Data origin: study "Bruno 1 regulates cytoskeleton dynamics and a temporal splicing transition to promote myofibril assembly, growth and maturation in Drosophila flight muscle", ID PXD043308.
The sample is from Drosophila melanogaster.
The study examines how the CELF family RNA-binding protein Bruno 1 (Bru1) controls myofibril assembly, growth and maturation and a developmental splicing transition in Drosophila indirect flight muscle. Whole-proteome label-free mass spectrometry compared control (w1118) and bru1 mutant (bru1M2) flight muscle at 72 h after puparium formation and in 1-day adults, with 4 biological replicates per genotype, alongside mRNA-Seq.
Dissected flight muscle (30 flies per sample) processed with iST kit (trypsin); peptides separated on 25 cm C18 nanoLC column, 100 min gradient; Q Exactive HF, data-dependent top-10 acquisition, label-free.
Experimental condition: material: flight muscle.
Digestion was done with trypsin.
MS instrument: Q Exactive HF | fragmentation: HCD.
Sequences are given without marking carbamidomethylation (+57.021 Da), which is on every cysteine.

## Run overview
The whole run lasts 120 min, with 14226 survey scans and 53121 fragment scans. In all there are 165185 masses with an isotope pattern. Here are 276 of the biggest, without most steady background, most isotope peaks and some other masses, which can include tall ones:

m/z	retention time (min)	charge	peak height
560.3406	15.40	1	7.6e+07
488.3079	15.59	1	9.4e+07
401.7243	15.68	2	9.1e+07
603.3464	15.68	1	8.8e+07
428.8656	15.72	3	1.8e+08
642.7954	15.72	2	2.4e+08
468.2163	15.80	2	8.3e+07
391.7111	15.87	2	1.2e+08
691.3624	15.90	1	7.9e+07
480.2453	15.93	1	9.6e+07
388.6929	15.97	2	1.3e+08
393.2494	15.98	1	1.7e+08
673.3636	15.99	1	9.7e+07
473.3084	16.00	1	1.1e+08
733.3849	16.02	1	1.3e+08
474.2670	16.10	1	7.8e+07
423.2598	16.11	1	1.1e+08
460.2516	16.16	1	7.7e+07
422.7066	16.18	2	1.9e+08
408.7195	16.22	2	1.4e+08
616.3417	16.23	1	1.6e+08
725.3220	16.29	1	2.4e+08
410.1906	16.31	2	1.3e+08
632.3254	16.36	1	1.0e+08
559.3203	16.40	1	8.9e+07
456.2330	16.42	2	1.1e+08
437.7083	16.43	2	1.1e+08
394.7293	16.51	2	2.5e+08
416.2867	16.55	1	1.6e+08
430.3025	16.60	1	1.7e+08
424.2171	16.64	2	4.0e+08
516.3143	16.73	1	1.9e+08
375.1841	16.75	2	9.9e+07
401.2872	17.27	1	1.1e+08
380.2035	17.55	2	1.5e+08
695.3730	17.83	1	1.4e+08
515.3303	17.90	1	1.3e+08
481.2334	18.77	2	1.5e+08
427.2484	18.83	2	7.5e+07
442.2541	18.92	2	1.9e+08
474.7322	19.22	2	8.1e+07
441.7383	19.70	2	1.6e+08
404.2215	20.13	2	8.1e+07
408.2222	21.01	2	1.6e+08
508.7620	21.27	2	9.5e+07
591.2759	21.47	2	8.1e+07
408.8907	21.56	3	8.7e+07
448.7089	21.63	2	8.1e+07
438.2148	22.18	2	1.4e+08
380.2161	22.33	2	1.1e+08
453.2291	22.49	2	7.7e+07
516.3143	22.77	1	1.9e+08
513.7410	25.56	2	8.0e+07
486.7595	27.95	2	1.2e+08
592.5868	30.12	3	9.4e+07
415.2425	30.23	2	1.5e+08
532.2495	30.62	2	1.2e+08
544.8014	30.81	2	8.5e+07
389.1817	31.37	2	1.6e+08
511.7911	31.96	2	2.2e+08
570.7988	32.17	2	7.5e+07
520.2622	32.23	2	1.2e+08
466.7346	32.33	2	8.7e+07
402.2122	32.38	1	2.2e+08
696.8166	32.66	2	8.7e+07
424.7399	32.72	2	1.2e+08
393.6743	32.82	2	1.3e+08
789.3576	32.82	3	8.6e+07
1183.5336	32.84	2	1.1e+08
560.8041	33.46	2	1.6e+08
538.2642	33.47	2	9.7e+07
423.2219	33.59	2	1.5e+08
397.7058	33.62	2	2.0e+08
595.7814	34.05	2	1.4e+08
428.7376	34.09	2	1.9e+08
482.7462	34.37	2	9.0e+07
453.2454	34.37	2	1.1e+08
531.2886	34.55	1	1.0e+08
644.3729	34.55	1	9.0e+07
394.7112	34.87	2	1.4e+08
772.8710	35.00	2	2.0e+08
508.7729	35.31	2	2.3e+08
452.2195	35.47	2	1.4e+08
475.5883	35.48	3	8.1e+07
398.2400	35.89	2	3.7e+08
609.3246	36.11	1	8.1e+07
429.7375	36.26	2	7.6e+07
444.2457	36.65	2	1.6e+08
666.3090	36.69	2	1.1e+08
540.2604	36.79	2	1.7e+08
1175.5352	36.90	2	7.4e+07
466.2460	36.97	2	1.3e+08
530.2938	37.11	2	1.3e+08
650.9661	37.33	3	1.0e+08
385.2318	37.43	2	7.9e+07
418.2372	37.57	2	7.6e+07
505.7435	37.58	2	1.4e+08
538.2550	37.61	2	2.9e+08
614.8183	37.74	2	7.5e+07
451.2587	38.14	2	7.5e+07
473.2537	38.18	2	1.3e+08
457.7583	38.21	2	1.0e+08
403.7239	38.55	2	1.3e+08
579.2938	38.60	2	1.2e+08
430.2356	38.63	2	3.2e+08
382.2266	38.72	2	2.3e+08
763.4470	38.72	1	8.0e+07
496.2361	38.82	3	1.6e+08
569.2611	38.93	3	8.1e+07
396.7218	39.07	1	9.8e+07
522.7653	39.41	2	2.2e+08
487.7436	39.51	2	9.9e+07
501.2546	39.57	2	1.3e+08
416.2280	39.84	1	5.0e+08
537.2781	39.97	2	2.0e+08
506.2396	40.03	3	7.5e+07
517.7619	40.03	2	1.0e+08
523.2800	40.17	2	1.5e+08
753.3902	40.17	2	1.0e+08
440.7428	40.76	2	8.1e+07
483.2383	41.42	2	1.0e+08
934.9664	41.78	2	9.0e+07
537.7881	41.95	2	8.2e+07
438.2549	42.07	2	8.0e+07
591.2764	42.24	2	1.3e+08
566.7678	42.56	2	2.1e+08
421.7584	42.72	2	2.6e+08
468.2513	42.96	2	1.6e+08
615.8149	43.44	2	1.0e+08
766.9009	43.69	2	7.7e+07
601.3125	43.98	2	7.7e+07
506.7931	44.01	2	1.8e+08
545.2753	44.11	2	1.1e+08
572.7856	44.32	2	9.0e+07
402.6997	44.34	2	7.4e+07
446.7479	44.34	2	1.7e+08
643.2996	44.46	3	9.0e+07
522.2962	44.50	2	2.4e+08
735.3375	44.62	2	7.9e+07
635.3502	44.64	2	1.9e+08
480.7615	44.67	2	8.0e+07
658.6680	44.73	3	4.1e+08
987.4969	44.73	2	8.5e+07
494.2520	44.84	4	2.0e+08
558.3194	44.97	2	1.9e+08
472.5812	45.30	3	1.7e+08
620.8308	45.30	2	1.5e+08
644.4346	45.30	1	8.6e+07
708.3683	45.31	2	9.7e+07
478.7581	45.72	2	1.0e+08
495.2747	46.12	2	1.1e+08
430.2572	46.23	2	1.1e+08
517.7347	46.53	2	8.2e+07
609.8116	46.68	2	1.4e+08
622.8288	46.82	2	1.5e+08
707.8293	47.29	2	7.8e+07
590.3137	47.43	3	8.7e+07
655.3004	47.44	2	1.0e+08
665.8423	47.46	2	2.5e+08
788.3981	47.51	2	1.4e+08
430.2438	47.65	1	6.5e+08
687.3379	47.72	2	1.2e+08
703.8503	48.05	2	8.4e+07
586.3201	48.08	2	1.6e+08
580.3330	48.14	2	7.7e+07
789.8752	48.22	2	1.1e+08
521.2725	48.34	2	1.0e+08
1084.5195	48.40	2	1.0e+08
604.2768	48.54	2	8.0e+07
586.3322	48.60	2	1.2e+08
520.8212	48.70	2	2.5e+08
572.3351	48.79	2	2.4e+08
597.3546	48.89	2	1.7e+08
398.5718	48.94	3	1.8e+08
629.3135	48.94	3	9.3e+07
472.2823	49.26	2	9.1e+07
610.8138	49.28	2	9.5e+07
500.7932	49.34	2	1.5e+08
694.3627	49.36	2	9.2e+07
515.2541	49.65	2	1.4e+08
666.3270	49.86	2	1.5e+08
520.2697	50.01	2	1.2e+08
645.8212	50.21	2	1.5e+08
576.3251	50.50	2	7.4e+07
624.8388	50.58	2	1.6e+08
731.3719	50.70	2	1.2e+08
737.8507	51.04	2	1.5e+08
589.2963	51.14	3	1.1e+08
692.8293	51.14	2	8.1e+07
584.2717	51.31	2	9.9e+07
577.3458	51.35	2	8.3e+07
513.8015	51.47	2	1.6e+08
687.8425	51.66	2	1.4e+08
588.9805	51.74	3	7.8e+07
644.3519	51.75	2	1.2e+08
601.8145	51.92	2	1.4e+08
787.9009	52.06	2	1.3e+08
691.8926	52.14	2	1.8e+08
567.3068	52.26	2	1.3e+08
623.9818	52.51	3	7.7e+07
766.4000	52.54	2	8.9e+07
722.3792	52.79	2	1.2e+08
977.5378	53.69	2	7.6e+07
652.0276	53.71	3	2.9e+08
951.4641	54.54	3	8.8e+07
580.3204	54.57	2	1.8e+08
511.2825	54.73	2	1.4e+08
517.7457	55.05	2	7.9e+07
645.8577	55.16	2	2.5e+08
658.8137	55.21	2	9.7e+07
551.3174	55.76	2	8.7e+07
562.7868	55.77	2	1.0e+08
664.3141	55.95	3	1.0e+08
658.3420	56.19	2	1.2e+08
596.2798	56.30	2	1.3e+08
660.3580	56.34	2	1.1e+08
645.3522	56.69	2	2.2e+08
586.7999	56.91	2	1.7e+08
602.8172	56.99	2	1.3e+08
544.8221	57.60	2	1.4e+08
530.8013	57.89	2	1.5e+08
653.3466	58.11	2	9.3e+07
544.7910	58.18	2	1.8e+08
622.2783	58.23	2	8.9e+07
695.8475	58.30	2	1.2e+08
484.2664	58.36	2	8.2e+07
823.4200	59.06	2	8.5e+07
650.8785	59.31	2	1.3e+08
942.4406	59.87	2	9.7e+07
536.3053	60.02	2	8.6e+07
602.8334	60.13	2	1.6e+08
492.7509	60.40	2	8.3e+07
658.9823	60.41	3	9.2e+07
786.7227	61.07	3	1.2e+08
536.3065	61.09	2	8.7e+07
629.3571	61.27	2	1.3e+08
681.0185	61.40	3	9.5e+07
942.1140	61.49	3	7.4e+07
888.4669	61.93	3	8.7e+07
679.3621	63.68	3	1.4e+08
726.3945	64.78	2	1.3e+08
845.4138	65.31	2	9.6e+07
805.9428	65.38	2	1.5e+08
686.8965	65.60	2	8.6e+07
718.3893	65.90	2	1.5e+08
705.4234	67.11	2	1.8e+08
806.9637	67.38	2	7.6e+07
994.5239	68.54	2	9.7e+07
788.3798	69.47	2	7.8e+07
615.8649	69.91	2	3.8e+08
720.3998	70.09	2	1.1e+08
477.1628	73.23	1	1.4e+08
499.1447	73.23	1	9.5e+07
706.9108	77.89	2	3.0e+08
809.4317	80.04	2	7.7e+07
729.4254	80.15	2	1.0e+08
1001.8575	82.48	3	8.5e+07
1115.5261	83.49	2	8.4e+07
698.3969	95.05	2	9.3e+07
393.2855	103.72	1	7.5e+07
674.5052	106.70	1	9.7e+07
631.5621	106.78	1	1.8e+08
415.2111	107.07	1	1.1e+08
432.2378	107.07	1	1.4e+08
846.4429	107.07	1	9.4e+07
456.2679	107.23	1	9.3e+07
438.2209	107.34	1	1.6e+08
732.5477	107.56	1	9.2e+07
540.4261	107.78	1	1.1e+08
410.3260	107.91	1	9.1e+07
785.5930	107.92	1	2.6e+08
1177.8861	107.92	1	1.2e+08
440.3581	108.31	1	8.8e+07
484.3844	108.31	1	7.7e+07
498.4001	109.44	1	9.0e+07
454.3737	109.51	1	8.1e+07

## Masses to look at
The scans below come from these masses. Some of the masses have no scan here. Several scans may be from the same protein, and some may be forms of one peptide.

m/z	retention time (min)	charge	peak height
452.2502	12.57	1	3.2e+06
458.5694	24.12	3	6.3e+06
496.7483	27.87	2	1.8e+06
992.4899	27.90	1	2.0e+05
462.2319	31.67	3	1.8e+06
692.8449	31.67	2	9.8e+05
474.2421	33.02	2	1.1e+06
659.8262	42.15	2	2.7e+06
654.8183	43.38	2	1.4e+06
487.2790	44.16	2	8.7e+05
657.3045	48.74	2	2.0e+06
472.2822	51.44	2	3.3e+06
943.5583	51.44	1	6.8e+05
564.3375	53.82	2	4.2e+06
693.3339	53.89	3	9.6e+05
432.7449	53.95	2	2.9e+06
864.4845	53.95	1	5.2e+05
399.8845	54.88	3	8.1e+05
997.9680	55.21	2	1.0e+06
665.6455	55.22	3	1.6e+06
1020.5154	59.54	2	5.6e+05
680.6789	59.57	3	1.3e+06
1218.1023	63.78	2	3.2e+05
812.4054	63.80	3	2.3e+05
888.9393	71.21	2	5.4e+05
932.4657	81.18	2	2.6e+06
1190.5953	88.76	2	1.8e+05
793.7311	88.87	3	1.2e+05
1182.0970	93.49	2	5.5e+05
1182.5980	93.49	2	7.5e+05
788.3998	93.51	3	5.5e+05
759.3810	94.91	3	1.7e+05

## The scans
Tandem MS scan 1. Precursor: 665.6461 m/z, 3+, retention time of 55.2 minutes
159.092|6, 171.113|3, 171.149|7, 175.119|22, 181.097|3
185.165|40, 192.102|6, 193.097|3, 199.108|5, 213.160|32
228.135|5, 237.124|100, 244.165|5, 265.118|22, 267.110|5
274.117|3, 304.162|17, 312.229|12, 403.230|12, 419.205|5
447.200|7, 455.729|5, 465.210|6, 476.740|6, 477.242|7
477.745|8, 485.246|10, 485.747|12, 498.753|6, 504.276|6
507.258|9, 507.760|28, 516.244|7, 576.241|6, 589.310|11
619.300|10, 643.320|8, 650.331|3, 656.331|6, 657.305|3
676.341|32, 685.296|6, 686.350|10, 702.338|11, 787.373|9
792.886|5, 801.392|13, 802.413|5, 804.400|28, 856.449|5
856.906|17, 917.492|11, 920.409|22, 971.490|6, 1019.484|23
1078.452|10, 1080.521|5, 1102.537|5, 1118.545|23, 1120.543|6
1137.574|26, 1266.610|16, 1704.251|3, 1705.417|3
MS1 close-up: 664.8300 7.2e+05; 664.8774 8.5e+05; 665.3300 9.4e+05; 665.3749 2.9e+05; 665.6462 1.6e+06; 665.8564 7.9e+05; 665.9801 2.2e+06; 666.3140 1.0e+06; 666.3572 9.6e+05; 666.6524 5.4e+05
Ion assignments: 175.119 y(1); 304.162 y(2); 403.230 y(3); 589.310 y(4); 676.341 y(5); 804.400 y(6); 917.492 y(7); 1137.574 y(9); 1266.610 y(10); 702.338 y(11) 2+; 801.392 y(13) 2+; 265.118 b(2); 1078.452 b(9); 787.373 y(6)-NH3; 1120.543 y(9)-NH3; 856.906 y(14)-H2O 2+; 237.124 a(2); 171.113 int(PT-CO); 181.097 int(PT-H2O); 199.108 int(PT); 267.110 int(HE); 274.117 int(SW); 465.210 int(EPTH); 685.296 int(PTHEGY); 159.092 imm W
Peptide call: TYEPTHEGYIQSWVER
Confidence: 99%
Next best: none found
Likely interfering peptide: VIVVDWDANATK, charge 2, m/z 665.86; its peaks: 213.160 b(2); 312.229 b(3); 504.276 y(5); 920.409 y(8); 1019.484 y(9); 1118.545 y(10)

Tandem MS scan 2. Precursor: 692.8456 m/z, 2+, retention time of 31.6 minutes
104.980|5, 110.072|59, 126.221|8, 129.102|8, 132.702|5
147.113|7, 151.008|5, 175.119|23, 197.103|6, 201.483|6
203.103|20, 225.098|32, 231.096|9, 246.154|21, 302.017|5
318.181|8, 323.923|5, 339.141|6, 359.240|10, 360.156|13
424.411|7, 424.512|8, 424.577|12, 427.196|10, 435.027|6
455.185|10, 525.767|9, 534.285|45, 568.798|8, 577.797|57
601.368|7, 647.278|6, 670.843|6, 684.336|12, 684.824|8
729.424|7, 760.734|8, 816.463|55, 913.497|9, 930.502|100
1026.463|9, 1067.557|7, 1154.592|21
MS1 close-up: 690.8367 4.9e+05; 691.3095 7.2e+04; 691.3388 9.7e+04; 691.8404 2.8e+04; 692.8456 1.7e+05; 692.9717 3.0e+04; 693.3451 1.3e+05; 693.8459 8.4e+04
Ion assignments: 175.119 y(1); 246.154 y(2); 359.240 y(3); 601.368 y(5); 729.424 y(6); 816.463 y(7); 930.502 y(8); 1067.557 y(9); 534.285 y(9) 2+; 1154.592 y(10); 577.797 y(10) 2+; 231.096 b(2); 455.185 b(4); 1026.463 b(9); 525.767 y(9)-NH3 2+; 568.798 y(10)-H2O 2+; 203.103 a(2); 427.196 a(4); 684.336 parent-NH3 2+; 197.103 int(SH-CO); 225.098 int(SH); 339.141 int(SHN); 110.072 imm H
Peptide call: TESHNSQELIAR
Confidence: 99%
Next best: none found

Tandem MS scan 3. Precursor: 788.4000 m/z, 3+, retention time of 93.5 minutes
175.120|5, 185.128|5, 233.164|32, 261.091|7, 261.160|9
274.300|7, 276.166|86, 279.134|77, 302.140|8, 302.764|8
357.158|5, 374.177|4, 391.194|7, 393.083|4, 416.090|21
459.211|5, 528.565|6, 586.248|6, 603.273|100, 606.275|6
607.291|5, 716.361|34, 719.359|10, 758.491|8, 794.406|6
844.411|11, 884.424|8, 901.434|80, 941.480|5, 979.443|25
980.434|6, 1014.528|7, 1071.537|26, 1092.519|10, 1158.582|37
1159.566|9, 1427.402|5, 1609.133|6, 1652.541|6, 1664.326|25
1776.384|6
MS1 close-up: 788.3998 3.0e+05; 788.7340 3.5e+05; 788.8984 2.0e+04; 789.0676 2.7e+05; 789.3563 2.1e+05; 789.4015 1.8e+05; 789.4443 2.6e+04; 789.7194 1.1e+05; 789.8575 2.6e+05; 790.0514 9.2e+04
Ion assignments: 175.120 y(1); 276.166 y(2); 391.194 y(3); 603.273 y(5); 302.140 y(5) 2+; 716.361 y(6); 844.411 y(7); 901.434 y(8); 1014.528 y(9); 1071.537 y(10); 1158.582 y(11); 261.160 b(2); 606.275 b(5); 719.359 b(6); 979.443 b(8); 1092.519 b(9); 586.248 y(5)-NH3; 884.424 y(8)-NH3; 233.164 a(2); 261.091 int(ME); 374.177 int(IME); 459.211 int(ETDI)
Peptide call: LFETDIMELLSGLGQLPDDTR
Confidence: 99%
Next best: none found

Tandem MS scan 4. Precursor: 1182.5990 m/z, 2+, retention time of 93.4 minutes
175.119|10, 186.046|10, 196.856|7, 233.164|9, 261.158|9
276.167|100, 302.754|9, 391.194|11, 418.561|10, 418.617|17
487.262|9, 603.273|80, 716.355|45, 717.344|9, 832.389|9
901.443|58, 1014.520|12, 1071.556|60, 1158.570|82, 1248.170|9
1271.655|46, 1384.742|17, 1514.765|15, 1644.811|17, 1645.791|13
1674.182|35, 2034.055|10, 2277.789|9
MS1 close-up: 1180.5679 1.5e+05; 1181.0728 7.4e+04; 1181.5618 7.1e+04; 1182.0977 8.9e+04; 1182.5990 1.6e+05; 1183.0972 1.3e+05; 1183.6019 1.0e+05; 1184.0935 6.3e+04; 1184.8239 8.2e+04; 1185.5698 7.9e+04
Ion assignments: 175.119 y(1); 276.167 y(2); 391.194 y(3); 603.273 y(5); 716.355 y(6); 901.443 y(8); 1014.520 y(9); 1071.556 y(10); 1158.570 y(11); 1271.655 y(12); 1384.742 y(13); 1644.811 y(15); 261.158 b(2); 832.389 b(7)-H2O; 233.164 a(2)
Peptide call: LFETDIMELLSGLGQLPDDTR isolated at M+1
Confidence: 99%
Next best: none found

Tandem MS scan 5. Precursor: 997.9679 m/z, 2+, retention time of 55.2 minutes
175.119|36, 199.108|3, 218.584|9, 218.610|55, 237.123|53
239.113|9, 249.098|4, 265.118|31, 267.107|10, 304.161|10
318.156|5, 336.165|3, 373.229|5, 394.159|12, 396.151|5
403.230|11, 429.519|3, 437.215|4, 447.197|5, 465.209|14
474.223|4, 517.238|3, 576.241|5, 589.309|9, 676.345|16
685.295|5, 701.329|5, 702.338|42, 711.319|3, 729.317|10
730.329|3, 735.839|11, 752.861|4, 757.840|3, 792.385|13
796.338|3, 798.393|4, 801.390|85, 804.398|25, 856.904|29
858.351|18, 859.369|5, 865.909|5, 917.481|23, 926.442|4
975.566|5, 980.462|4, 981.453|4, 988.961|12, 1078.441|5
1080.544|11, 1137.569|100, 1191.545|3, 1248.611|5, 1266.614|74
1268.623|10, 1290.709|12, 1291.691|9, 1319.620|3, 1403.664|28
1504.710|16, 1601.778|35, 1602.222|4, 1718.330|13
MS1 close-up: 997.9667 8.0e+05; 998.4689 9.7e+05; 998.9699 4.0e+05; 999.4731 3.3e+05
Same neutral mass as scan 1, in a different charge state and at about the same time. The peaks in common include that scan's y(4), y(5), y(6), y(7), y(9), y(10), y(11) 2+ and y(13) 2+.
Ion assignments: 175.119 y(1); 304.161 y(2); 403.230 y(3); 589.309 y(4); 676.345 y(5); 804.398 y(6); 917.481 y(7); 1080.544 y(8); 1137.569 y(9); 1266.614 y(10); 1403.664 y(11); 702.338 y(11) 2+; 1504.710 y(12); 752.861 y(12) 2+; 1601.778 y(13); 801.390 y(13) 2+; 865.909 y(14) 2+; 265.118 b(2); 394.159 b(3); 729.317 b(6); 858.351 b(7); 1078.441 b(9); 1248.611 y(10)-H2O; 792.385 y(13)-H2O 2+; 856.904 y(14)-H2O 2+; 237.123 a(2); 701.329 a(6); 988.961 parent-H2O 2+; 199.108 int(PT); 239.113 int(TH); 249.098 int(HE-H2O); 267.107 int(HE); 318.156 int(PTH-H2O); 336.165 int(PTH); 465.209 int(EPTH); 685.295 int(PTHEGY)
Peptide call: TYEPTHEGYIQSWVER
Confidence: 99%
Next best: none found

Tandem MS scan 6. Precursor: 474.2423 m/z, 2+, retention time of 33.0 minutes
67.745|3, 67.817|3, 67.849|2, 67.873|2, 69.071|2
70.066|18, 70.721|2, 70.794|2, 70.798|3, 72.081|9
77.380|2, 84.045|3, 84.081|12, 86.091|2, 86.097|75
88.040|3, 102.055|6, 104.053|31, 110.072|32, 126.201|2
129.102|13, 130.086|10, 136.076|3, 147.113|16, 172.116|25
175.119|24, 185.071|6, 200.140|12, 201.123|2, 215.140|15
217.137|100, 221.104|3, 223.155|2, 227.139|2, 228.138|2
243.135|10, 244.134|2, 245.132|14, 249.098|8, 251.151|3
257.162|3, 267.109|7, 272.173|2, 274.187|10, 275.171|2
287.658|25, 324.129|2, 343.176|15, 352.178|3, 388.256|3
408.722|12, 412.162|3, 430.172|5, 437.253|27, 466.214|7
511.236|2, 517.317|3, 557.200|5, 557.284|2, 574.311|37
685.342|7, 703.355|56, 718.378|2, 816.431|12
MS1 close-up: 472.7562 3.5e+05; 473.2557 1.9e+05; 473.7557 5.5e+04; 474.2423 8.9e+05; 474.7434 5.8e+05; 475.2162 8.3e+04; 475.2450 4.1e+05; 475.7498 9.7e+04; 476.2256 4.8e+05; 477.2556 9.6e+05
Ion assignments: 175.119 y(1); 274.187 y(2); 437.253 y(3); 574.311 y(4); 287.658 y(4) 2+; 703.355 y(5); 352.178 y(5) 2+; 816.431 y(6); 408.722 y(6) 2+; 245.132 b(2); 511.236 b(4); 257.162 y(2)-NH3; 557.284 y(4)-NH3; 685.342 y(5)-H2O; 343.176 y(5)-H2O 2+; 217.137 a(2); 215.140 int(IE-CO); 243.135 int(IE); 249.098 int(EH-H2O); 267.109 int(EH); 412.162 int(EHY-H2O); 430.172 int(EHY); 72.081 imm V; 84.045 imm E-H2O; 86.097 imm L/I; 102.055 imm E; 104.053 imm M; 110.072 imm H; 136.076 imm Y
Peptide call: MIEHYVR
Confidence: 99%
Next best: none found

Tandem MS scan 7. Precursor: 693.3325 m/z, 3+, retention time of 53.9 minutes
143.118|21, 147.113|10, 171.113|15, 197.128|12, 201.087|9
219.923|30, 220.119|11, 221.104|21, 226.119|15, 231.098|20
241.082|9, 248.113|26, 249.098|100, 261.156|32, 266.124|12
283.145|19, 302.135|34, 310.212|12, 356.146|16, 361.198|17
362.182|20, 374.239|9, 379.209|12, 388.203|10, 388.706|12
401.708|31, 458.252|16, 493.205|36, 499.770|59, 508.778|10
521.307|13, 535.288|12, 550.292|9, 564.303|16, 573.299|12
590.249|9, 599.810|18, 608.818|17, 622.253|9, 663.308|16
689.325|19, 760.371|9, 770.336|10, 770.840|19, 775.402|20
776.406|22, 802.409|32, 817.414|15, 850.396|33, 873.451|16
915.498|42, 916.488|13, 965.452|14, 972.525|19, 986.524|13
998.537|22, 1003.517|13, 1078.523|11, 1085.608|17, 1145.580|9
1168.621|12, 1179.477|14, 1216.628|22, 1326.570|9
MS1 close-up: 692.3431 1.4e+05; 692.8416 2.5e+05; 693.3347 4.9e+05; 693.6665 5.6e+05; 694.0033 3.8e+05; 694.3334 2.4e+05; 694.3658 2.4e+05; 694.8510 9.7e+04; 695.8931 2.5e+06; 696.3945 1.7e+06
Ion assignments: 147.113 y(1); 261.156 y(2); 374.239 y(3); 521.307 y(4); 965.452 y(8); 850.396 y(14) 2+; 266.124 b(2); 379.209 b(3); 248.113 b(2)-H2O; 249.098 b(2)-NH3; 361.198 b(3)-H2O; 362.182 b(3)-NH3; 458.252 b(4)-H2O; 1326.570 b(11)-NH3; 770.336 b(13)-H2O 2+; 770.840 b(13)-NH3 2+; 356.146 int(PEE); 493.205 int(PEEH)
Peptide call: QHIPEEHELDDVDFINK
Confidence: 99%
Next best: none found

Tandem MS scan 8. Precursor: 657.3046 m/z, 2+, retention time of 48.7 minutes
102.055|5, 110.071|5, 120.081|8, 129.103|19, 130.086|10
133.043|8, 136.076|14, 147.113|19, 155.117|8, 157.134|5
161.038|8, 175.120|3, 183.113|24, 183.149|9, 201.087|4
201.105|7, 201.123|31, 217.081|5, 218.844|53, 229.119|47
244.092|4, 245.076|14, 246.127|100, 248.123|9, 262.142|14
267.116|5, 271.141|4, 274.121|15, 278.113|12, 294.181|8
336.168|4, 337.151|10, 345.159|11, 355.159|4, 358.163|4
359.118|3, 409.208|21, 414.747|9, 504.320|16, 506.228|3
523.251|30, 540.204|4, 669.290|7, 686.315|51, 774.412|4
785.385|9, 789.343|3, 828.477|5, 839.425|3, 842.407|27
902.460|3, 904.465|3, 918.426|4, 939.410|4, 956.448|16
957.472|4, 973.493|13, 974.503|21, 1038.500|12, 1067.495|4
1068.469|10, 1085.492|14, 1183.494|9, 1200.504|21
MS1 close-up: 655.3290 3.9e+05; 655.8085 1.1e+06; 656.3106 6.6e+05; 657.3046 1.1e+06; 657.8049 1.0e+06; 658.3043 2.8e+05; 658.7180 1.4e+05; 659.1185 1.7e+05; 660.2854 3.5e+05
Ion assignments: 147.113 y(1); 262.142 y(2); 409.208 y(3); 523.251 y(4); 686.315 y(5); 785.385 y(6); 842.407 y(7); 956.448 y(8); 1085.492 y(9); 229.119 b(2); 358.163 b(3); 129.103 y(1)-H2O; 130.086 y(1)-NH3; 506.228 y(4)-NH3; 669.290 y(5)-NH3; 1068.469 y(9)-NH3; 1183.494 y(10)-NH3; 201.123 a(2); 217.081 int(DE-CO); 244.092 int(EN); 245.076 int(DE); 271.141 int(NGV); 278.113 int(YN); 359.118 int(DEN); 102.055 imm E; 120.081 imm F; 136.076 imm Y
Peptide call: IDENGVYNFDK
Confidence: 99%
Next best: none found

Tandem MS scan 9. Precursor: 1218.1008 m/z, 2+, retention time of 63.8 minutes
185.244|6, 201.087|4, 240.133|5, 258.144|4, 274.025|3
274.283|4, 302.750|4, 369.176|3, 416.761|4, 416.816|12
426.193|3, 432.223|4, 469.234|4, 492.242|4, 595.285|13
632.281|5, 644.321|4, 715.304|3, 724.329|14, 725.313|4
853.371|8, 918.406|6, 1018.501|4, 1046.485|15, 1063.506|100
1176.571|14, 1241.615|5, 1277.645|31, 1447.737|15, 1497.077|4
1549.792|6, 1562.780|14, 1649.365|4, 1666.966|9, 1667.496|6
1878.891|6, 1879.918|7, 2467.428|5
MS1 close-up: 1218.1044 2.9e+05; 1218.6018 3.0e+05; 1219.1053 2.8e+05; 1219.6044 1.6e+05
Ion assignments: 432.223 y(4); 595.285 y(5); 724.329 y(6); 853.371 y(7); 1063.506 y(9); 1176.571 y(10); 1277.645 y(11); 1447.737 y(13); 1562.780 y(14); 1878.891 y(17); 258.144 b(3); 644.321 b(7); 1046.485 y(9)-NH3; 240.133 b(3)-H2O; 1241.615 b(13)-H2O; 201.087 int(AE)
Peptide call: LGSVAESTQDGITLPLEEYNGNK
Confidence: 99%
Next best: none found

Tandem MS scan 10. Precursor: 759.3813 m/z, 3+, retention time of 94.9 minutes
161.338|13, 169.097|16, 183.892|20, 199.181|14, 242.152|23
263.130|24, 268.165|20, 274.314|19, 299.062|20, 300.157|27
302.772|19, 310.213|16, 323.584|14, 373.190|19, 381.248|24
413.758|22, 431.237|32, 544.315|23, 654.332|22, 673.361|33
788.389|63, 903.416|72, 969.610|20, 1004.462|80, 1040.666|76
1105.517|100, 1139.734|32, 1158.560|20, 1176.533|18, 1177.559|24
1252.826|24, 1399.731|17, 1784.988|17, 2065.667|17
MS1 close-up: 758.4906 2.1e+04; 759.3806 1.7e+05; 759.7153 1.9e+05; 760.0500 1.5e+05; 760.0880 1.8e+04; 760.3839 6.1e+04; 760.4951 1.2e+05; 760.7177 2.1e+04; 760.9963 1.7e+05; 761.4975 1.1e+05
Ion assignments: 431.237 y(3); 544.315 y(4); 673.361 y(5); 788.389 y(6); 903.416 y(7); 1004.462 y(8); 1105.517 y(9); 1176.533 y(10); 300.157 b(3); 1158.560 y(10)-H2O; 654.332 b(6)-H2O; 242.152 int(LQ); 373.190 int(LQM)
Peptide call: EGILQMILAMATTDDELQQR
Confidence: 90%
Next best: none found

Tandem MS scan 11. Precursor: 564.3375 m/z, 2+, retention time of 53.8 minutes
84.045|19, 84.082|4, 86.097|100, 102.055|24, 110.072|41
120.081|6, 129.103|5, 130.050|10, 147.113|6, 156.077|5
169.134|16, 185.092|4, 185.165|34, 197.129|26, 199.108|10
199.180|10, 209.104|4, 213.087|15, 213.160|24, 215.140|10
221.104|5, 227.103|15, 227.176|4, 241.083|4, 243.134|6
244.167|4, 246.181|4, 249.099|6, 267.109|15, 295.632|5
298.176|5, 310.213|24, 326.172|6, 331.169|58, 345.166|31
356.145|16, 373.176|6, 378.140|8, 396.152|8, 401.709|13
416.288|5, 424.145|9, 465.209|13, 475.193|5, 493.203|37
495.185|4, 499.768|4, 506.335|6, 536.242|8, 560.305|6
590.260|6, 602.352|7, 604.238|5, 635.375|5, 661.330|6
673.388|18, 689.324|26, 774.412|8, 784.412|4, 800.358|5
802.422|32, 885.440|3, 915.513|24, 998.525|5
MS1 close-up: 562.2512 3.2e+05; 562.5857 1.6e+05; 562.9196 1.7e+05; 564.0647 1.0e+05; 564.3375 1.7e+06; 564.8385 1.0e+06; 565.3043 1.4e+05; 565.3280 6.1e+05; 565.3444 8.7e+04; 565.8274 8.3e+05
Ion assignments: 147.113 y(1); 246.181 y(2); 416.288 y(4); 602.352 y(6); 673.388 y(7); 915.513 y(9); 213.160 b(2); 129.103 y(1)-H2O; 185.165 a(2); 84.045 imm E-H2O; 84.082 imm K-NH3; 86.097 imm L/I; 102.055 imm E
Peptide call: VLLEAGEGLVK
Confidence: 99%
Next best: none found

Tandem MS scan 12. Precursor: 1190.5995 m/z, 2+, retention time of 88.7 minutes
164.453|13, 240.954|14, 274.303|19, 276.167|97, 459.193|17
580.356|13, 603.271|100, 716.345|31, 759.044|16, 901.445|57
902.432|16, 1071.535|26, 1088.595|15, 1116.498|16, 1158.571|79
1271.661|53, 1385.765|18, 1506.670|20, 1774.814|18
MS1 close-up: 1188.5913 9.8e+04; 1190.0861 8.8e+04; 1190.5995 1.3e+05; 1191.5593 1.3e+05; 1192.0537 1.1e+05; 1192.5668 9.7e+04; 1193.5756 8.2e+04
Ion assignments: 276.167 y(2); 603.271 y(5); 716.345 y(6); 901.445 y(8); 1071.535 y(10); 1158.571 y(11); 1271.661 y(12)
Peptide call: LFETDIM(ox)ELLSGLGQLPDDTR isolated at M+1
Confidence: 90%
Next best: none found

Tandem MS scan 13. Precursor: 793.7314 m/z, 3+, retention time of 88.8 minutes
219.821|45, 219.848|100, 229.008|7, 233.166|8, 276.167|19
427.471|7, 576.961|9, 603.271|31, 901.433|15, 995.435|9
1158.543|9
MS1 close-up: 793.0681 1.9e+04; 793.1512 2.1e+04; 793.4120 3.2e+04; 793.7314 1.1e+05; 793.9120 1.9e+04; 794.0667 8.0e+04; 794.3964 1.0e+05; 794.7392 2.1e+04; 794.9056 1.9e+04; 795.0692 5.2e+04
Compared with scan 3, the neutral mass is about 15.99 Da heavier. Shared peaks include that scan's y(2), y(5) and y(8). Moved by the same mass: that scan's b(8) to 995.435.
Ion assignments: 276.167 y(2); 603.271 y(5); 901.433 y(8); 995.435 b(8); 233.166 a(2)
Peptide call: LFETDIM(ox)ELLSGLGQLPDDTR
Confidence: 60%
Next best: none found

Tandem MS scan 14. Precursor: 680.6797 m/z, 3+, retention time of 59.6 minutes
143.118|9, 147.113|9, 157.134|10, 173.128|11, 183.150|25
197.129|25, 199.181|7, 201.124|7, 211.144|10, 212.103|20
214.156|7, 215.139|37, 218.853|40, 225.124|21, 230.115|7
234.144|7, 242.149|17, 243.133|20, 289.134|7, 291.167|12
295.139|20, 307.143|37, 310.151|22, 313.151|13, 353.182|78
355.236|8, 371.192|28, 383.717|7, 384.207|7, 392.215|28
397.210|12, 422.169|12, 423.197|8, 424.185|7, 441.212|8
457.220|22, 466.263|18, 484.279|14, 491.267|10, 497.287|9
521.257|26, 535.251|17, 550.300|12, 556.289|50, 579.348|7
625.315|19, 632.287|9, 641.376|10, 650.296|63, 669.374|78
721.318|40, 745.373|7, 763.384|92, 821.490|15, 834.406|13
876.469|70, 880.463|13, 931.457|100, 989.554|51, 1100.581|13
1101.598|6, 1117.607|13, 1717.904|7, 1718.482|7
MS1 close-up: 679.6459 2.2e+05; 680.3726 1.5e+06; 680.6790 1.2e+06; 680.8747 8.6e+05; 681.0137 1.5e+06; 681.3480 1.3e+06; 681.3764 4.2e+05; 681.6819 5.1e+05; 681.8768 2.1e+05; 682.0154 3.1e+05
Ion assignments: 147.113 y(1); 307.143 y(2); 422.169 y(3); 535.251 y(4); 721.318 y(6); 834.406 y(7); 931.457 y(8); 310.151 b(3); 457.220 b(4); 556.289 b(5); 669.374 b(6); 383.717 b(7) 2+; 880.463 b(8); 491.267 b(9) 2+; 289.134 y(2)-H2O; 521.257 y(9)-H2O 2+; 641.376 a(6); 295.139 int(PNT-H2O); 313.151 int(PNT); 397.210 int(PIAD); 441.212 int(PNTQ); 497.287 int(HFVL)
Peptide call: TAHFVLPNTQPIADLDCK
Confidence: 99%
Next best: none found

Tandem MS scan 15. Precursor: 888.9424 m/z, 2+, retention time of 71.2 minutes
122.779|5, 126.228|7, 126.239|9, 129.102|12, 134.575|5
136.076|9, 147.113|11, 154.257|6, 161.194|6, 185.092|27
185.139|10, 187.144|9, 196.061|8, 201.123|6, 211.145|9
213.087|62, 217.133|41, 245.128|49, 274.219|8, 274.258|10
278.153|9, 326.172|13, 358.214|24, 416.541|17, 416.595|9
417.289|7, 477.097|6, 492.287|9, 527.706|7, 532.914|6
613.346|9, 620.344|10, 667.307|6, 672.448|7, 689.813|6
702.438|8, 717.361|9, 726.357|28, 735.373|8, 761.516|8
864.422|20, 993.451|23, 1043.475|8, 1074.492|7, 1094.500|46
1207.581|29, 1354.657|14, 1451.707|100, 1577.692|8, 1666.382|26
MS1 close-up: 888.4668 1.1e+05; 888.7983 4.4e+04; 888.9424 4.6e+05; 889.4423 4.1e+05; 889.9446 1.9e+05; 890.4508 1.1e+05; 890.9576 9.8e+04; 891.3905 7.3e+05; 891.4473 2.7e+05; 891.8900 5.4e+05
Ion assignments: 147.113 y(1); 278.153 y(2); 492.287 y(4); 620.344 y(5); 735.373 y(6); 864.422 y(7); 993.451 y(8); 1094.500 y(9); 1207.581 y(10); 1354.657 y(11); 1451.707 y(12); 726.357 y(12) 2+; 213.087 b(2); 326.172 b(3); 129.102 y(1)-H2O; 717.361 y(6)-H2O; 185.092 a(2); 211.145 int(PI); 217.133 int(PF-CO); 245.128 int(PF); 358.214 int(IPF)
Peptide call: DPIPFLTEEDQTLMK
Confidence: 99%
Next best: none found

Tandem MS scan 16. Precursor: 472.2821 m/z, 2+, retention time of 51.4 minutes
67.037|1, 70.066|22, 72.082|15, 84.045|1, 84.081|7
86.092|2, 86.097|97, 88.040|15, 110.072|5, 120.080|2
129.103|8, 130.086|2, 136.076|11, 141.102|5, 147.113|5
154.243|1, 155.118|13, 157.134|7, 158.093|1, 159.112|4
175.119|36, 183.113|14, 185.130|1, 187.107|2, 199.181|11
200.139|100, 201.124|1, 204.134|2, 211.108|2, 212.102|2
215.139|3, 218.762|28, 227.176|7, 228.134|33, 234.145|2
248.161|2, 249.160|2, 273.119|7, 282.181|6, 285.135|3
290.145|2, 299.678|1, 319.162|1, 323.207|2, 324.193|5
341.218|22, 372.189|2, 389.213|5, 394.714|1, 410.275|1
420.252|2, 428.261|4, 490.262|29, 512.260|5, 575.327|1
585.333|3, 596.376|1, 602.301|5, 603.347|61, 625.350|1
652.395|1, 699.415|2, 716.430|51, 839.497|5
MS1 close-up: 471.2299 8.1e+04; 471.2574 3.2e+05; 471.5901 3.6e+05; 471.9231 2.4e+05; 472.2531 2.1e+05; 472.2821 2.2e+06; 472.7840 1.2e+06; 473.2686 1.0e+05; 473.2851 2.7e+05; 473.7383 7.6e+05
Ion assignments: 175.119 y(1); 290.145 y(2); 389.213 y(3); 490.262 y(4); 603.347 y(5); 716.430 y(6); 228.134 b(2); 341.218 b(3); 158.093 y(1)-NH3; 273.119 y(2)-NH3; 372.189 y(3)-NH3; 585.333 y(5)-H2O; 211.108 b(2)-NH3; 323.207 b(3)-H2O; 324.193 b(3)-NH3; 200.139 a(2); 183.113 int(TV-H2O); 199.181 int(LL-CO); 201.124 int(TV); 215.139 int(LT); 227.176 int(LL); 72.082 imm V; 86.097 imm L/I; 88.040 imm D
Peptide call: NLLLTVDR
Confidence: 99%
Next best: none found

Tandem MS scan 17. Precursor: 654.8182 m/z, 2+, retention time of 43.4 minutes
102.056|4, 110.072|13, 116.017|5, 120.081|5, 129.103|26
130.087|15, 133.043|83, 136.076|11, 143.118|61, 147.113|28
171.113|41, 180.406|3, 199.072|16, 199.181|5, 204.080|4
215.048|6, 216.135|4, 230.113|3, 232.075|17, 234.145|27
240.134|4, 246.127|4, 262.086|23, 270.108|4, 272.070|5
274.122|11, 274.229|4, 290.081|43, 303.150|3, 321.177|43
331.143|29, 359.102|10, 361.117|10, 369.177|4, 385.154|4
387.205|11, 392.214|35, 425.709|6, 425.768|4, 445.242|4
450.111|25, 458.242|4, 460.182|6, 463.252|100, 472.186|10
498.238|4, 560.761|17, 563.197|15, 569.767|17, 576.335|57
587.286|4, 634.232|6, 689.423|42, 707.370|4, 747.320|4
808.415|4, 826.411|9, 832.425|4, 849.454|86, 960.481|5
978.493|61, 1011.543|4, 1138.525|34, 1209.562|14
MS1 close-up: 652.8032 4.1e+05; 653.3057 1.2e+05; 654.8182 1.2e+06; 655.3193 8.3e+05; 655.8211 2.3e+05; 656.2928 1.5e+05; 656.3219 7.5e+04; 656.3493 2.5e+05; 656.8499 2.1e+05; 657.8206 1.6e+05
Ion assignments: 147.113 y(1); 234.145 y(2); 321.177 y(3); 392.214 y(4); 463.252 y(5); 576.335 y(6); 689.423 y(7); 849.454 y(8); 978.493 y(9); 1138.525 y(10); 569.767 y(10) 2+; 1209.562 y(11); 171.113 b(2); 331.143 b(3); 460.182 b(4); 129.103 y(1)-H2O; 130.087 y(1)-NH3; 216.135 y(2)-H2O; 445.242 y(5)-H2O; 832.425 y(8)-NH3; 960.481 y(9)-H2O; 560.761 y(10)-H2O 2+; 143.118 a(2); 303.150 a(3); 204.080 int(AC-CO); 230.113 int(AAS); 232.075 int(AC); 246.127 int(CL-CO); 262.086 int(CE-CO); 272.070 int(CE-H2O); 274.122 int(CL); 290.081 int(CE); 361.117 int(ACE); 387.205 int(CLI); 450.111 int(CEC); 458.242 int(CLIA); 563.197 int(CECL); 102.056 imm E; 133.043 imm C(cam)
Peptide call: VACECLIAASSK
Confidence: 99%
Next best: none found

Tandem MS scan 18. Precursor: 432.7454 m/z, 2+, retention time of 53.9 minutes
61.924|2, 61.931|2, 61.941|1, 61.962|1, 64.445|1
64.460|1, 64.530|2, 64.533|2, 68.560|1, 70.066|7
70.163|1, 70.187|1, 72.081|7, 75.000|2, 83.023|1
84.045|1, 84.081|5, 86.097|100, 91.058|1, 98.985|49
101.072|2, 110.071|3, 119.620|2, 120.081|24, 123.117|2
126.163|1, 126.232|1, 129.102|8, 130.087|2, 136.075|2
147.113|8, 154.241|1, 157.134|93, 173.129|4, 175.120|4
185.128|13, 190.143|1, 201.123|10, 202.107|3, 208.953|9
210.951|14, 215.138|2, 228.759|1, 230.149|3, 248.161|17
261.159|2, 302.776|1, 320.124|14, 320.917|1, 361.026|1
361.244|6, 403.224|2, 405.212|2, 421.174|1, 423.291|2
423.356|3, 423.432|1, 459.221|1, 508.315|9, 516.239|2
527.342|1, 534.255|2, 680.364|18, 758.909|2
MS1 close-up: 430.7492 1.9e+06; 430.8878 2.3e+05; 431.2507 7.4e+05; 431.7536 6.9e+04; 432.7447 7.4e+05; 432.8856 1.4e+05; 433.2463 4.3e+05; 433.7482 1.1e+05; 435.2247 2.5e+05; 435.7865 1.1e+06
Ion assignments: 147.113 y(1); 248.161 y(2); 361.244 y(3); 508.315 y(4); 680.364 y(6); 185.128 b(2); 129.102 y(1)-H2O; 130.087 y(1)-NH3; 230.149 y(2)-H2O; 157.134 a(2); 215.138 int(LT); 261.159 int(FL); 320.124 int(GDF); 84.081 imm K-NH3; 86.097 imm L/I; 120.081 imm F
Peptide call: ALGDFLTK
Confidence: 98%
Next best: none found

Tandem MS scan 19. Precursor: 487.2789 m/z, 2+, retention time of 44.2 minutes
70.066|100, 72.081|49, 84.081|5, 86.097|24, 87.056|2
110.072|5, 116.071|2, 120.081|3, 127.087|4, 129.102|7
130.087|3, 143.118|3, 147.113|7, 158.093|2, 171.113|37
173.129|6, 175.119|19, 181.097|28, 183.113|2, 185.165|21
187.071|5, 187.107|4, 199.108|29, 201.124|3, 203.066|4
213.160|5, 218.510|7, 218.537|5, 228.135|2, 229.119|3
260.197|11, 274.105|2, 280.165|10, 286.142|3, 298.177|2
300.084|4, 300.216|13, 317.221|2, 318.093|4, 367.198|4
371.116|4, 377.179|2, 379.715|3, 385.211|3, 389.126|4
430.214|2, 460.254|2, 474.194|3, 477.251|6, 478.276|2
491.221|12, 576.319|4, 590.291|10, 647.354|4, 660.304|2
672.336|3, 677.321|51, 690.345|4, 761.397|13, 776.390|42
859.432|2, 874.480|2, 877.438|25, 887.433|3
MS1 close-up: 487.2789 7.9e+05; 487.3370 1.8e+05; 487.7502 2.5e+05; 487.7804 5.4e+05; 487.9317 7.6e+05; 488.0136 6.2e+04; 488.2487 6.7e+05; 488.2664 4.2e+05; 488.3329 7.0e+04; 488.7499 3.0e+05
Ion assignments: 147.113 y(1); 260.197 y(2); 317.221 y(3); 477.251 y(4); 576.319 y(5); 647.354 y(6); 761.397 y(7); 874.480 y(8); 213.160 b(2); 129.102 y(1)-H2O; 130.087 y(1)-NH3; 185.165 a(2); 478.276 parent-H2O 2+; 430.214 int(VCGL); 72.081 imm V; 84.081 imm K-NH3; 86.097 imm L/I; 87.056 imm N
Peptide call: VLNAVCGLK
Confidence: 99%
Next best: none found

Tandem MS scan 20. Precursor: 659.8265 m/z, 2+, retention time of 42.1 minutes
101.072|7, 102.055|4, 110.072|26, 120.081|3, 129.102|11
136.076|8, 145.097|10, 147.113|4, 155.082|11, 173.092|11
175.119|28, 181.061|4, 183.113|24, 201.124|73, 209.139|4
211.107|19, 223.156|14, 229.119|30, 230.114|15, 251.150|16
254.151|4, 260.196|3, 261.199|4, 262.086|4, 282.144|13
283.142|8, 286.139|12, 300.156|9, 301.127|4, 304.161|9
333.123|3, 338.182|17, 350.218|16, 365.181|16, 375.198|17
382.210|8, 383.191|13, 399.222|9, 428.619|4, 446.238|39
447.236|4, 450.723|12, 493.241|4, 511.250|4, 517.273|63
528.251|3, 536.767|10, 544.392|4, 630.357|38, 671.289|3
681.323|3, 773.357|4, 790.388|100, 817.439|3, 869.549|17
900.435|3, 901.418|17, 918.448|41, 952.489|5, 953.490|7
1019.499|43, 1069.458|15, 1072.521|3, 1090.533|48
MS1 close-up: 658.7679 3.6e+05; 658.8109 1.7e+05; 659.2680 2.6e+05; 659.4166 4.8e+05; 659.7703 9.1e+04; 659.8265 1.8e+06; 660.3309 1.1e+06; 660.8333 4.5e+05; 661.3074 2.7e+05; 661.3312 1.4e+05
Ion assignments: 175.119 y(1); 304.161 y(2); 375.198 y(3); 446.238 y(4); 517.273 y(5); 630.357 y(6); 790.388 y(7); 918.448 y(8); 1019.499 y(9); 1090.533 y(10); 229.119 b(2); 300.156 b(3); 773.357 y(7)-NH3; 900.435 y(8)-H2O; 901.418 y(8)-NH3; 450.723 y(8)-H2O 2+; 1072.521 y(10)-H2O; 536.767 y(10)-H2O 2+; 211.107 b(2)-H2O; 282.144 b(3)-H2O; 383.191 b(4)-H2O; 511.250 b(5)-H2O; 671.289 b(6)-H2O; 102.055 a(1); 201.124 a(2); 145.097 int(AT-CO); 155.082 int(AT-H2O); 173.092 int(AT); 230.114 int(TQ); 101.072 imm Q
Peptide call: EVATQCLAAAER
Confidence: 99%
Next best: none found

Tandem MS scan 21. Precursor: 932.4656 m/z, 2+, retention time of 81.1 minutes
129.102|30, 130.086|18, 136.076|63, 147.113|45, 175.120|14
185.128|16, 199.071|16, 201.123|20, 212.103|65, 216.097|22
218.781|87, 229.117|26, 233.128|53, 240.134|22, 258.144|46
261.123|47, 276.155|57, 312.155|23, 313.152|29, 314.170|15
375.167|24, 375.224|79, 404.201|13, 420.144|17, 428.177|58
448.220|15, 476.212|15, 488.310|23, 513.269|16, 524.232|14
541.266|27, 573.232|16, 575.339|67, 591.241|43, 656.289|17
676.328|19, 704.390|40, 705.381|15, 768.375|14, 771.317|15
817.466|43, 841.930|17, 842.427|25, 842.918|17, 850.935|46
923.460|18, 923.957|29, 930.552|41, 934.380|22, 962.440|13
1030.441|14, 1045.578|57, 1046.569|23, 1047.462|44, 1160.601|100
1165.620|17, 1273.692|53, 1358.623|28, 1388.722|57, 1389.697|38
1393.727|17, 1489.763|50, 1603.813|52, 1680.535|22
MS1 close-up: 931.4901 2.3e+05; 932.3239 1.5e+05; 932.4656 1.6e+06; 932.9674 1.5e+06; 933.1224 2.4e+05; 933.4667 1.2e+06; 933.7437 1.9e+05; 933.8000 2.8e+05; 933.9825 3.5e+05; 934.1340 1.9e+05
Ion assignments: 147.113 y(1); 276.155 y(2); 375.224 y(3); 488.310 y(4); 575.339 y(5); 704.390 y(6); 817.466 y(7); 930.552 y(8); 1045.578 y(9); 1160.601 y(10); 1273.692 y(11); 1388.722 y(12); 1489.763 y(13); 1603.813 y(14); 850.935 y(15) 2+; 261.123 b(2); 375.167 b(3); 476.212 b(4); 591.241 b(5); 934.380 b(8); 1047.462 b(9); 129.102 y(1)-H2O; 130.086 y(1)-NH3; 258.144 y(2)-H2O; 841.930 y(15)-H2O 2+; 842.427 y(15)-NH3 2+; 573.232 b(5)-H2O; 1030.441 b(9)-NH3; 1358.623 b(12)-H2O; 233.128 a(2); 448.220 a(4); 923.460 parent-H2O 2+; 923.957 parent-NH3 2+; 201.123 int(SI); 212.103 int(PN); 216.097 int(NT); 229.117 int(DI); 313.152 int(PNT); 428.177 int(PNTD); 541.266 int(PNTDI); 656.289 int(PNTDID); 136.076 imm Y
Peptide call: YPNTDIDDLLESIVEK
Confidence: 99%
Next best: none found

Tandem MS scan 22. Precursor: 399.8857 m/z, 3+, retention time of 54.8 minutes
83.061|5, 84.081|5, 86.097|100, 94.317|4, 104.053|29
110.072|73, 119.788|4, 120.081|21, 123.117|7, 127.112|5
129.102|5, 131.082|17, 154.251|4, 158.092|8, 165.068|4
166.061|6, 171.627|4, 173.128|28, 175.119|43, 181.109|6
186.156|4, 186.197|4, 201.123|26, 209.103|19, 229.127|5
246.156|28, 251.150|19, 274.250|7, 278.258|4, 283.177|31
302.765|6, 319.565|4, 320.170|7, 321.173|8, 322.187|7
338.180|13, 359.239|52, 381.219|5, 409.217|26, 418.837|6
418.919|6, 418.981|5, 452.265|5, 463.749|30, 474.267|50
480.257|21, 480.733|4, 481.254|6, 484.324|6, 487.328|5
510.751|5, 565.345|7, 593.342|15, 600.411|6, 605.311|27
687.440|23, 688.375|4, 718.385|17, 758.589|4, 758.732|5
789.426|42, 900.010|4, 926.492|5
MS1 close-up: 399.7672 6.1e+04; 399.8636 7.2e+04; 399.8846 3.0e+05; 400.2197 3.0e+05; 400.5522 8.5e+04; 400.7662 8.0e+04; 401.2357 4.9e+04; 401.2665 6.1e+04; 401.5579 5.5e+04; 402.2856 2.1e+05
Ion assignments: 175.119 y(1); 246.156 y(2); 359.239 y(3); 474.267 y(4); 605.311 y(5); 718.385 y(6); 789.426 y(7); 926.492 y(8); 463.749 y(8) 2+; 409.217 b(4); 480.257 b(5); 593.342 b(6); 158.092 y(1)-NH3; 229.127 y(2)-NH3; 131.082 a(2); 452.265 a(5); 565.345 a(6); 173.128 int(SI-CO); 181.109 int(HA-CO); 201.123 int(SI); 209.103 int(HA); 251.150 int(IH); 320.170 int(SIH-H2O); 322.187 int(IHA); 338.180 int(SIH); 86.097 imm L/I; 104.053 imm M; 110.072 imm H
Peptide call: ASIHALMDLAR
Confidence: 99%
Next best: none found

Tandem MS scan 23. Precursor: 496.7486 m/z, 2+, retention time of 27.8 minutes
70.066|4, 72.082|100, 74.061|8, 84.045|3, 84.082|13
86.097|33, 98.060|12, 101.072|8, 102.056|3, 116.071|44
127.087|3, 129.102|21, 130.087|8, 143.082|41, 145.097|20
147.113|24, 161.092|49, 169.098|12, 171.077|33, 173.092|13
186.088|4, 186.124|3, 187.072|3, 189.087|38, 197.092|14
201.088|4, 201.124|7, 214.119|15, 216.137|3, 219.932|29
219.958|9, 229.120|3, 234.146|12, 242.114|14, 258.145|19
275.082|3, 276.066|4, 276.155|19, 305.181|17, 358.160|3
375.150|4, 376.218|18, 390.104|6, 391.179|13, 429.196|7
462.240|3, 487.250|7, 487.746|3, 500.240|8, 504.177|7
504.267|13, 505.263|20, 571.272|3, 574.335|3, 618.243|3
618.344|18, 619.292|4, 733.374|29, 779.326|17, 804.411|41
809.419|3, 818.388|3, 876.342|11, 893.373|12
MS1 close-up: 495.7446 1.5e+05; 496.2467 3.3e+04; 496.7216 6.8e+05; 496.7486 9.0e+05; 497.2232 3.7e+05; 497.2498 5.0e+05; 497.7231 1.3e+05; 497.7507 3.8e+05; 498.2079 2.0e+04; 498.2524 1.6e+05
Ion assignments: 147.113 y(1); 234.146 y(2); 305.181 y(3); 376.218 y(4); 505.263 y(5); 618.344 y(6); 733.374 y(7); 804.411 y(8); 189.087 b(2); 375.150 b(4); 129.102 y(1)-H2O; 130.087 y(1)-NH3; 216.137 y(2)-H2O; 487.250 y(5)-H2O; 171.077 b(2)-H2O; 242.114 b(3)-H2O; 161.092 a(2); 487.746 parent-H2O 2+; 358.160 int(DIE); 429.196 int(ADIE); 74.061 imm T; 84.045 imm E-H2O; 84.082 imm K-NH3; 86.097 imm L/I; 102.056 imm E
Peptide call: STADIEAASK
Confidence: 99%
Next best: none found
Likely interfering peptide: VNCDLDEK, charge 2, m/z 496.72; its peaks: 214.119 b(2); 276.155 y(2); 504.267 y(4); 619.292 y(5); 779.326 y(6); 893.373 y(7)

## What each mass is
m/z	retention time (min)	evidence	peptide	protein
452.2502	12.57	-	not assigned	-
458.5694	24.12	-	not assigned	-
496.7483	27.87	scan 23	STADIEAASK	DppIII
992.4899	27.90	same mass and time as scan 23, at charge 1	STADIEAASK	DppIII
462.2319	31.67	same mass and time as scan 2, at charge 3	TESHNSQELIAR	unc-45
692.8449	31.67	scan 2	TESHNSQELIAR	unc-45
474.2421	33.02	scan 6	MIEHYVR	DppIII
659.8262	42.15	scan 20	EVATQCLAAAER	unc-45
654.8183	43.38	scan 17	VACECLIAASSK	unc-45
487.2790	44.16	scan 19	VLNAVCGLK	unc-45
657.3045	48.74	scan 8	IDENGVYNFDK	DppIII
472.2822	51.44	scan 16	NLLLTVDR	DppIII
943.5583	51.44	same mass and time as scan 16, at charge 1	NLLLTVDR	DppIII
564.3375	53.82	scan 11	VLLEAGEGLVK	DppIII
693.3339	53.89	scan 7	QHIPEEHELDDVDFINK	unc-45
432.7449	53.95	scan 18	ALGDFLTK	DppIII
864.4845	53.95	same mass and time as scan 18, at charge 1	ALGDFLTK	DppIII
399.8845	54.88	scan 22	ASIHALMDLAR	unc-45
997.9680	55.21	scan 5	TYEPTHEGYIQSWVER	DppIII
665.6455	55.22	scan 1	TYEPTHEGYIQSWVER	DppIII
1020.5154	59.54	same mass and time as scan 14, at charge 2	TAHFVLPNTQPIADLDCK	DppIII
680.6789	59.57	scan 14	TAHFVLPNTQPIADLDCK	DppIII
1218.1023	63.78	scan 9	LGSVAESTQDGITLPLEEYNGNK	DppIII
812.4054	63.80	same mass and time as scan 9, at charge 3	LGSVAESTQDGITLPLEEYNGNK	DppIII
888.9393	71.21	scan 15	DPIPFLTEEDQTLMK	DppIII
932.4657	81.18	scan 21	YPNTDIDDLLESIVEK	DppIII
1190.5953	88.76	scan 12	LFETDIM(ox)ELLSGLGQLPDDTR isolated at M+1	unc-45
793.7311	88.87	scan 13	LFETDIM(ox)ELLSGLGQLPDDTR (uncertain)	unc-45, if the peptide is right
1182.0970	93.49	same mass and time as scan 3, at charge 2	LFETDIMELLSGLGQLPDDTR	unc-45
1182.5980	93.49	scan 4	LFETDIMELLSGLGQLPDDTR isolated at M+1	unc-45
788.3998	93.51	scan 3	LFETDIMELLSGLGQLPDDTR	unc-45
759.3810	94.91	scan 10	EGILQMILAMATTDDELQQR	unc-45

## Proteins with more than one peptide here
- Scans 1, 5, 6, 8, 9, 11, 14, 15, 16, 18, 21 and 23: 11 peptides of Dipeptidyl peptidase 3 (DppIII, Q9VHR8). These scans cover residues 68-85, 279-301, 335-341, 478-492, 519-529, 636-646, 655-662, 672-679, 685-694 and 744-775 of its 786 residues.
- Scans 2, 3, 4, 7, 10, 12, 17, 19, 20 and 22: 8 peptides of SD10334p (unc-45, Q960B1). These scans cover residues 426-457, 558-568, 607-623, 643-663, 883-903 and 908-919 of its 947 residues. Scan 13 may belong here too.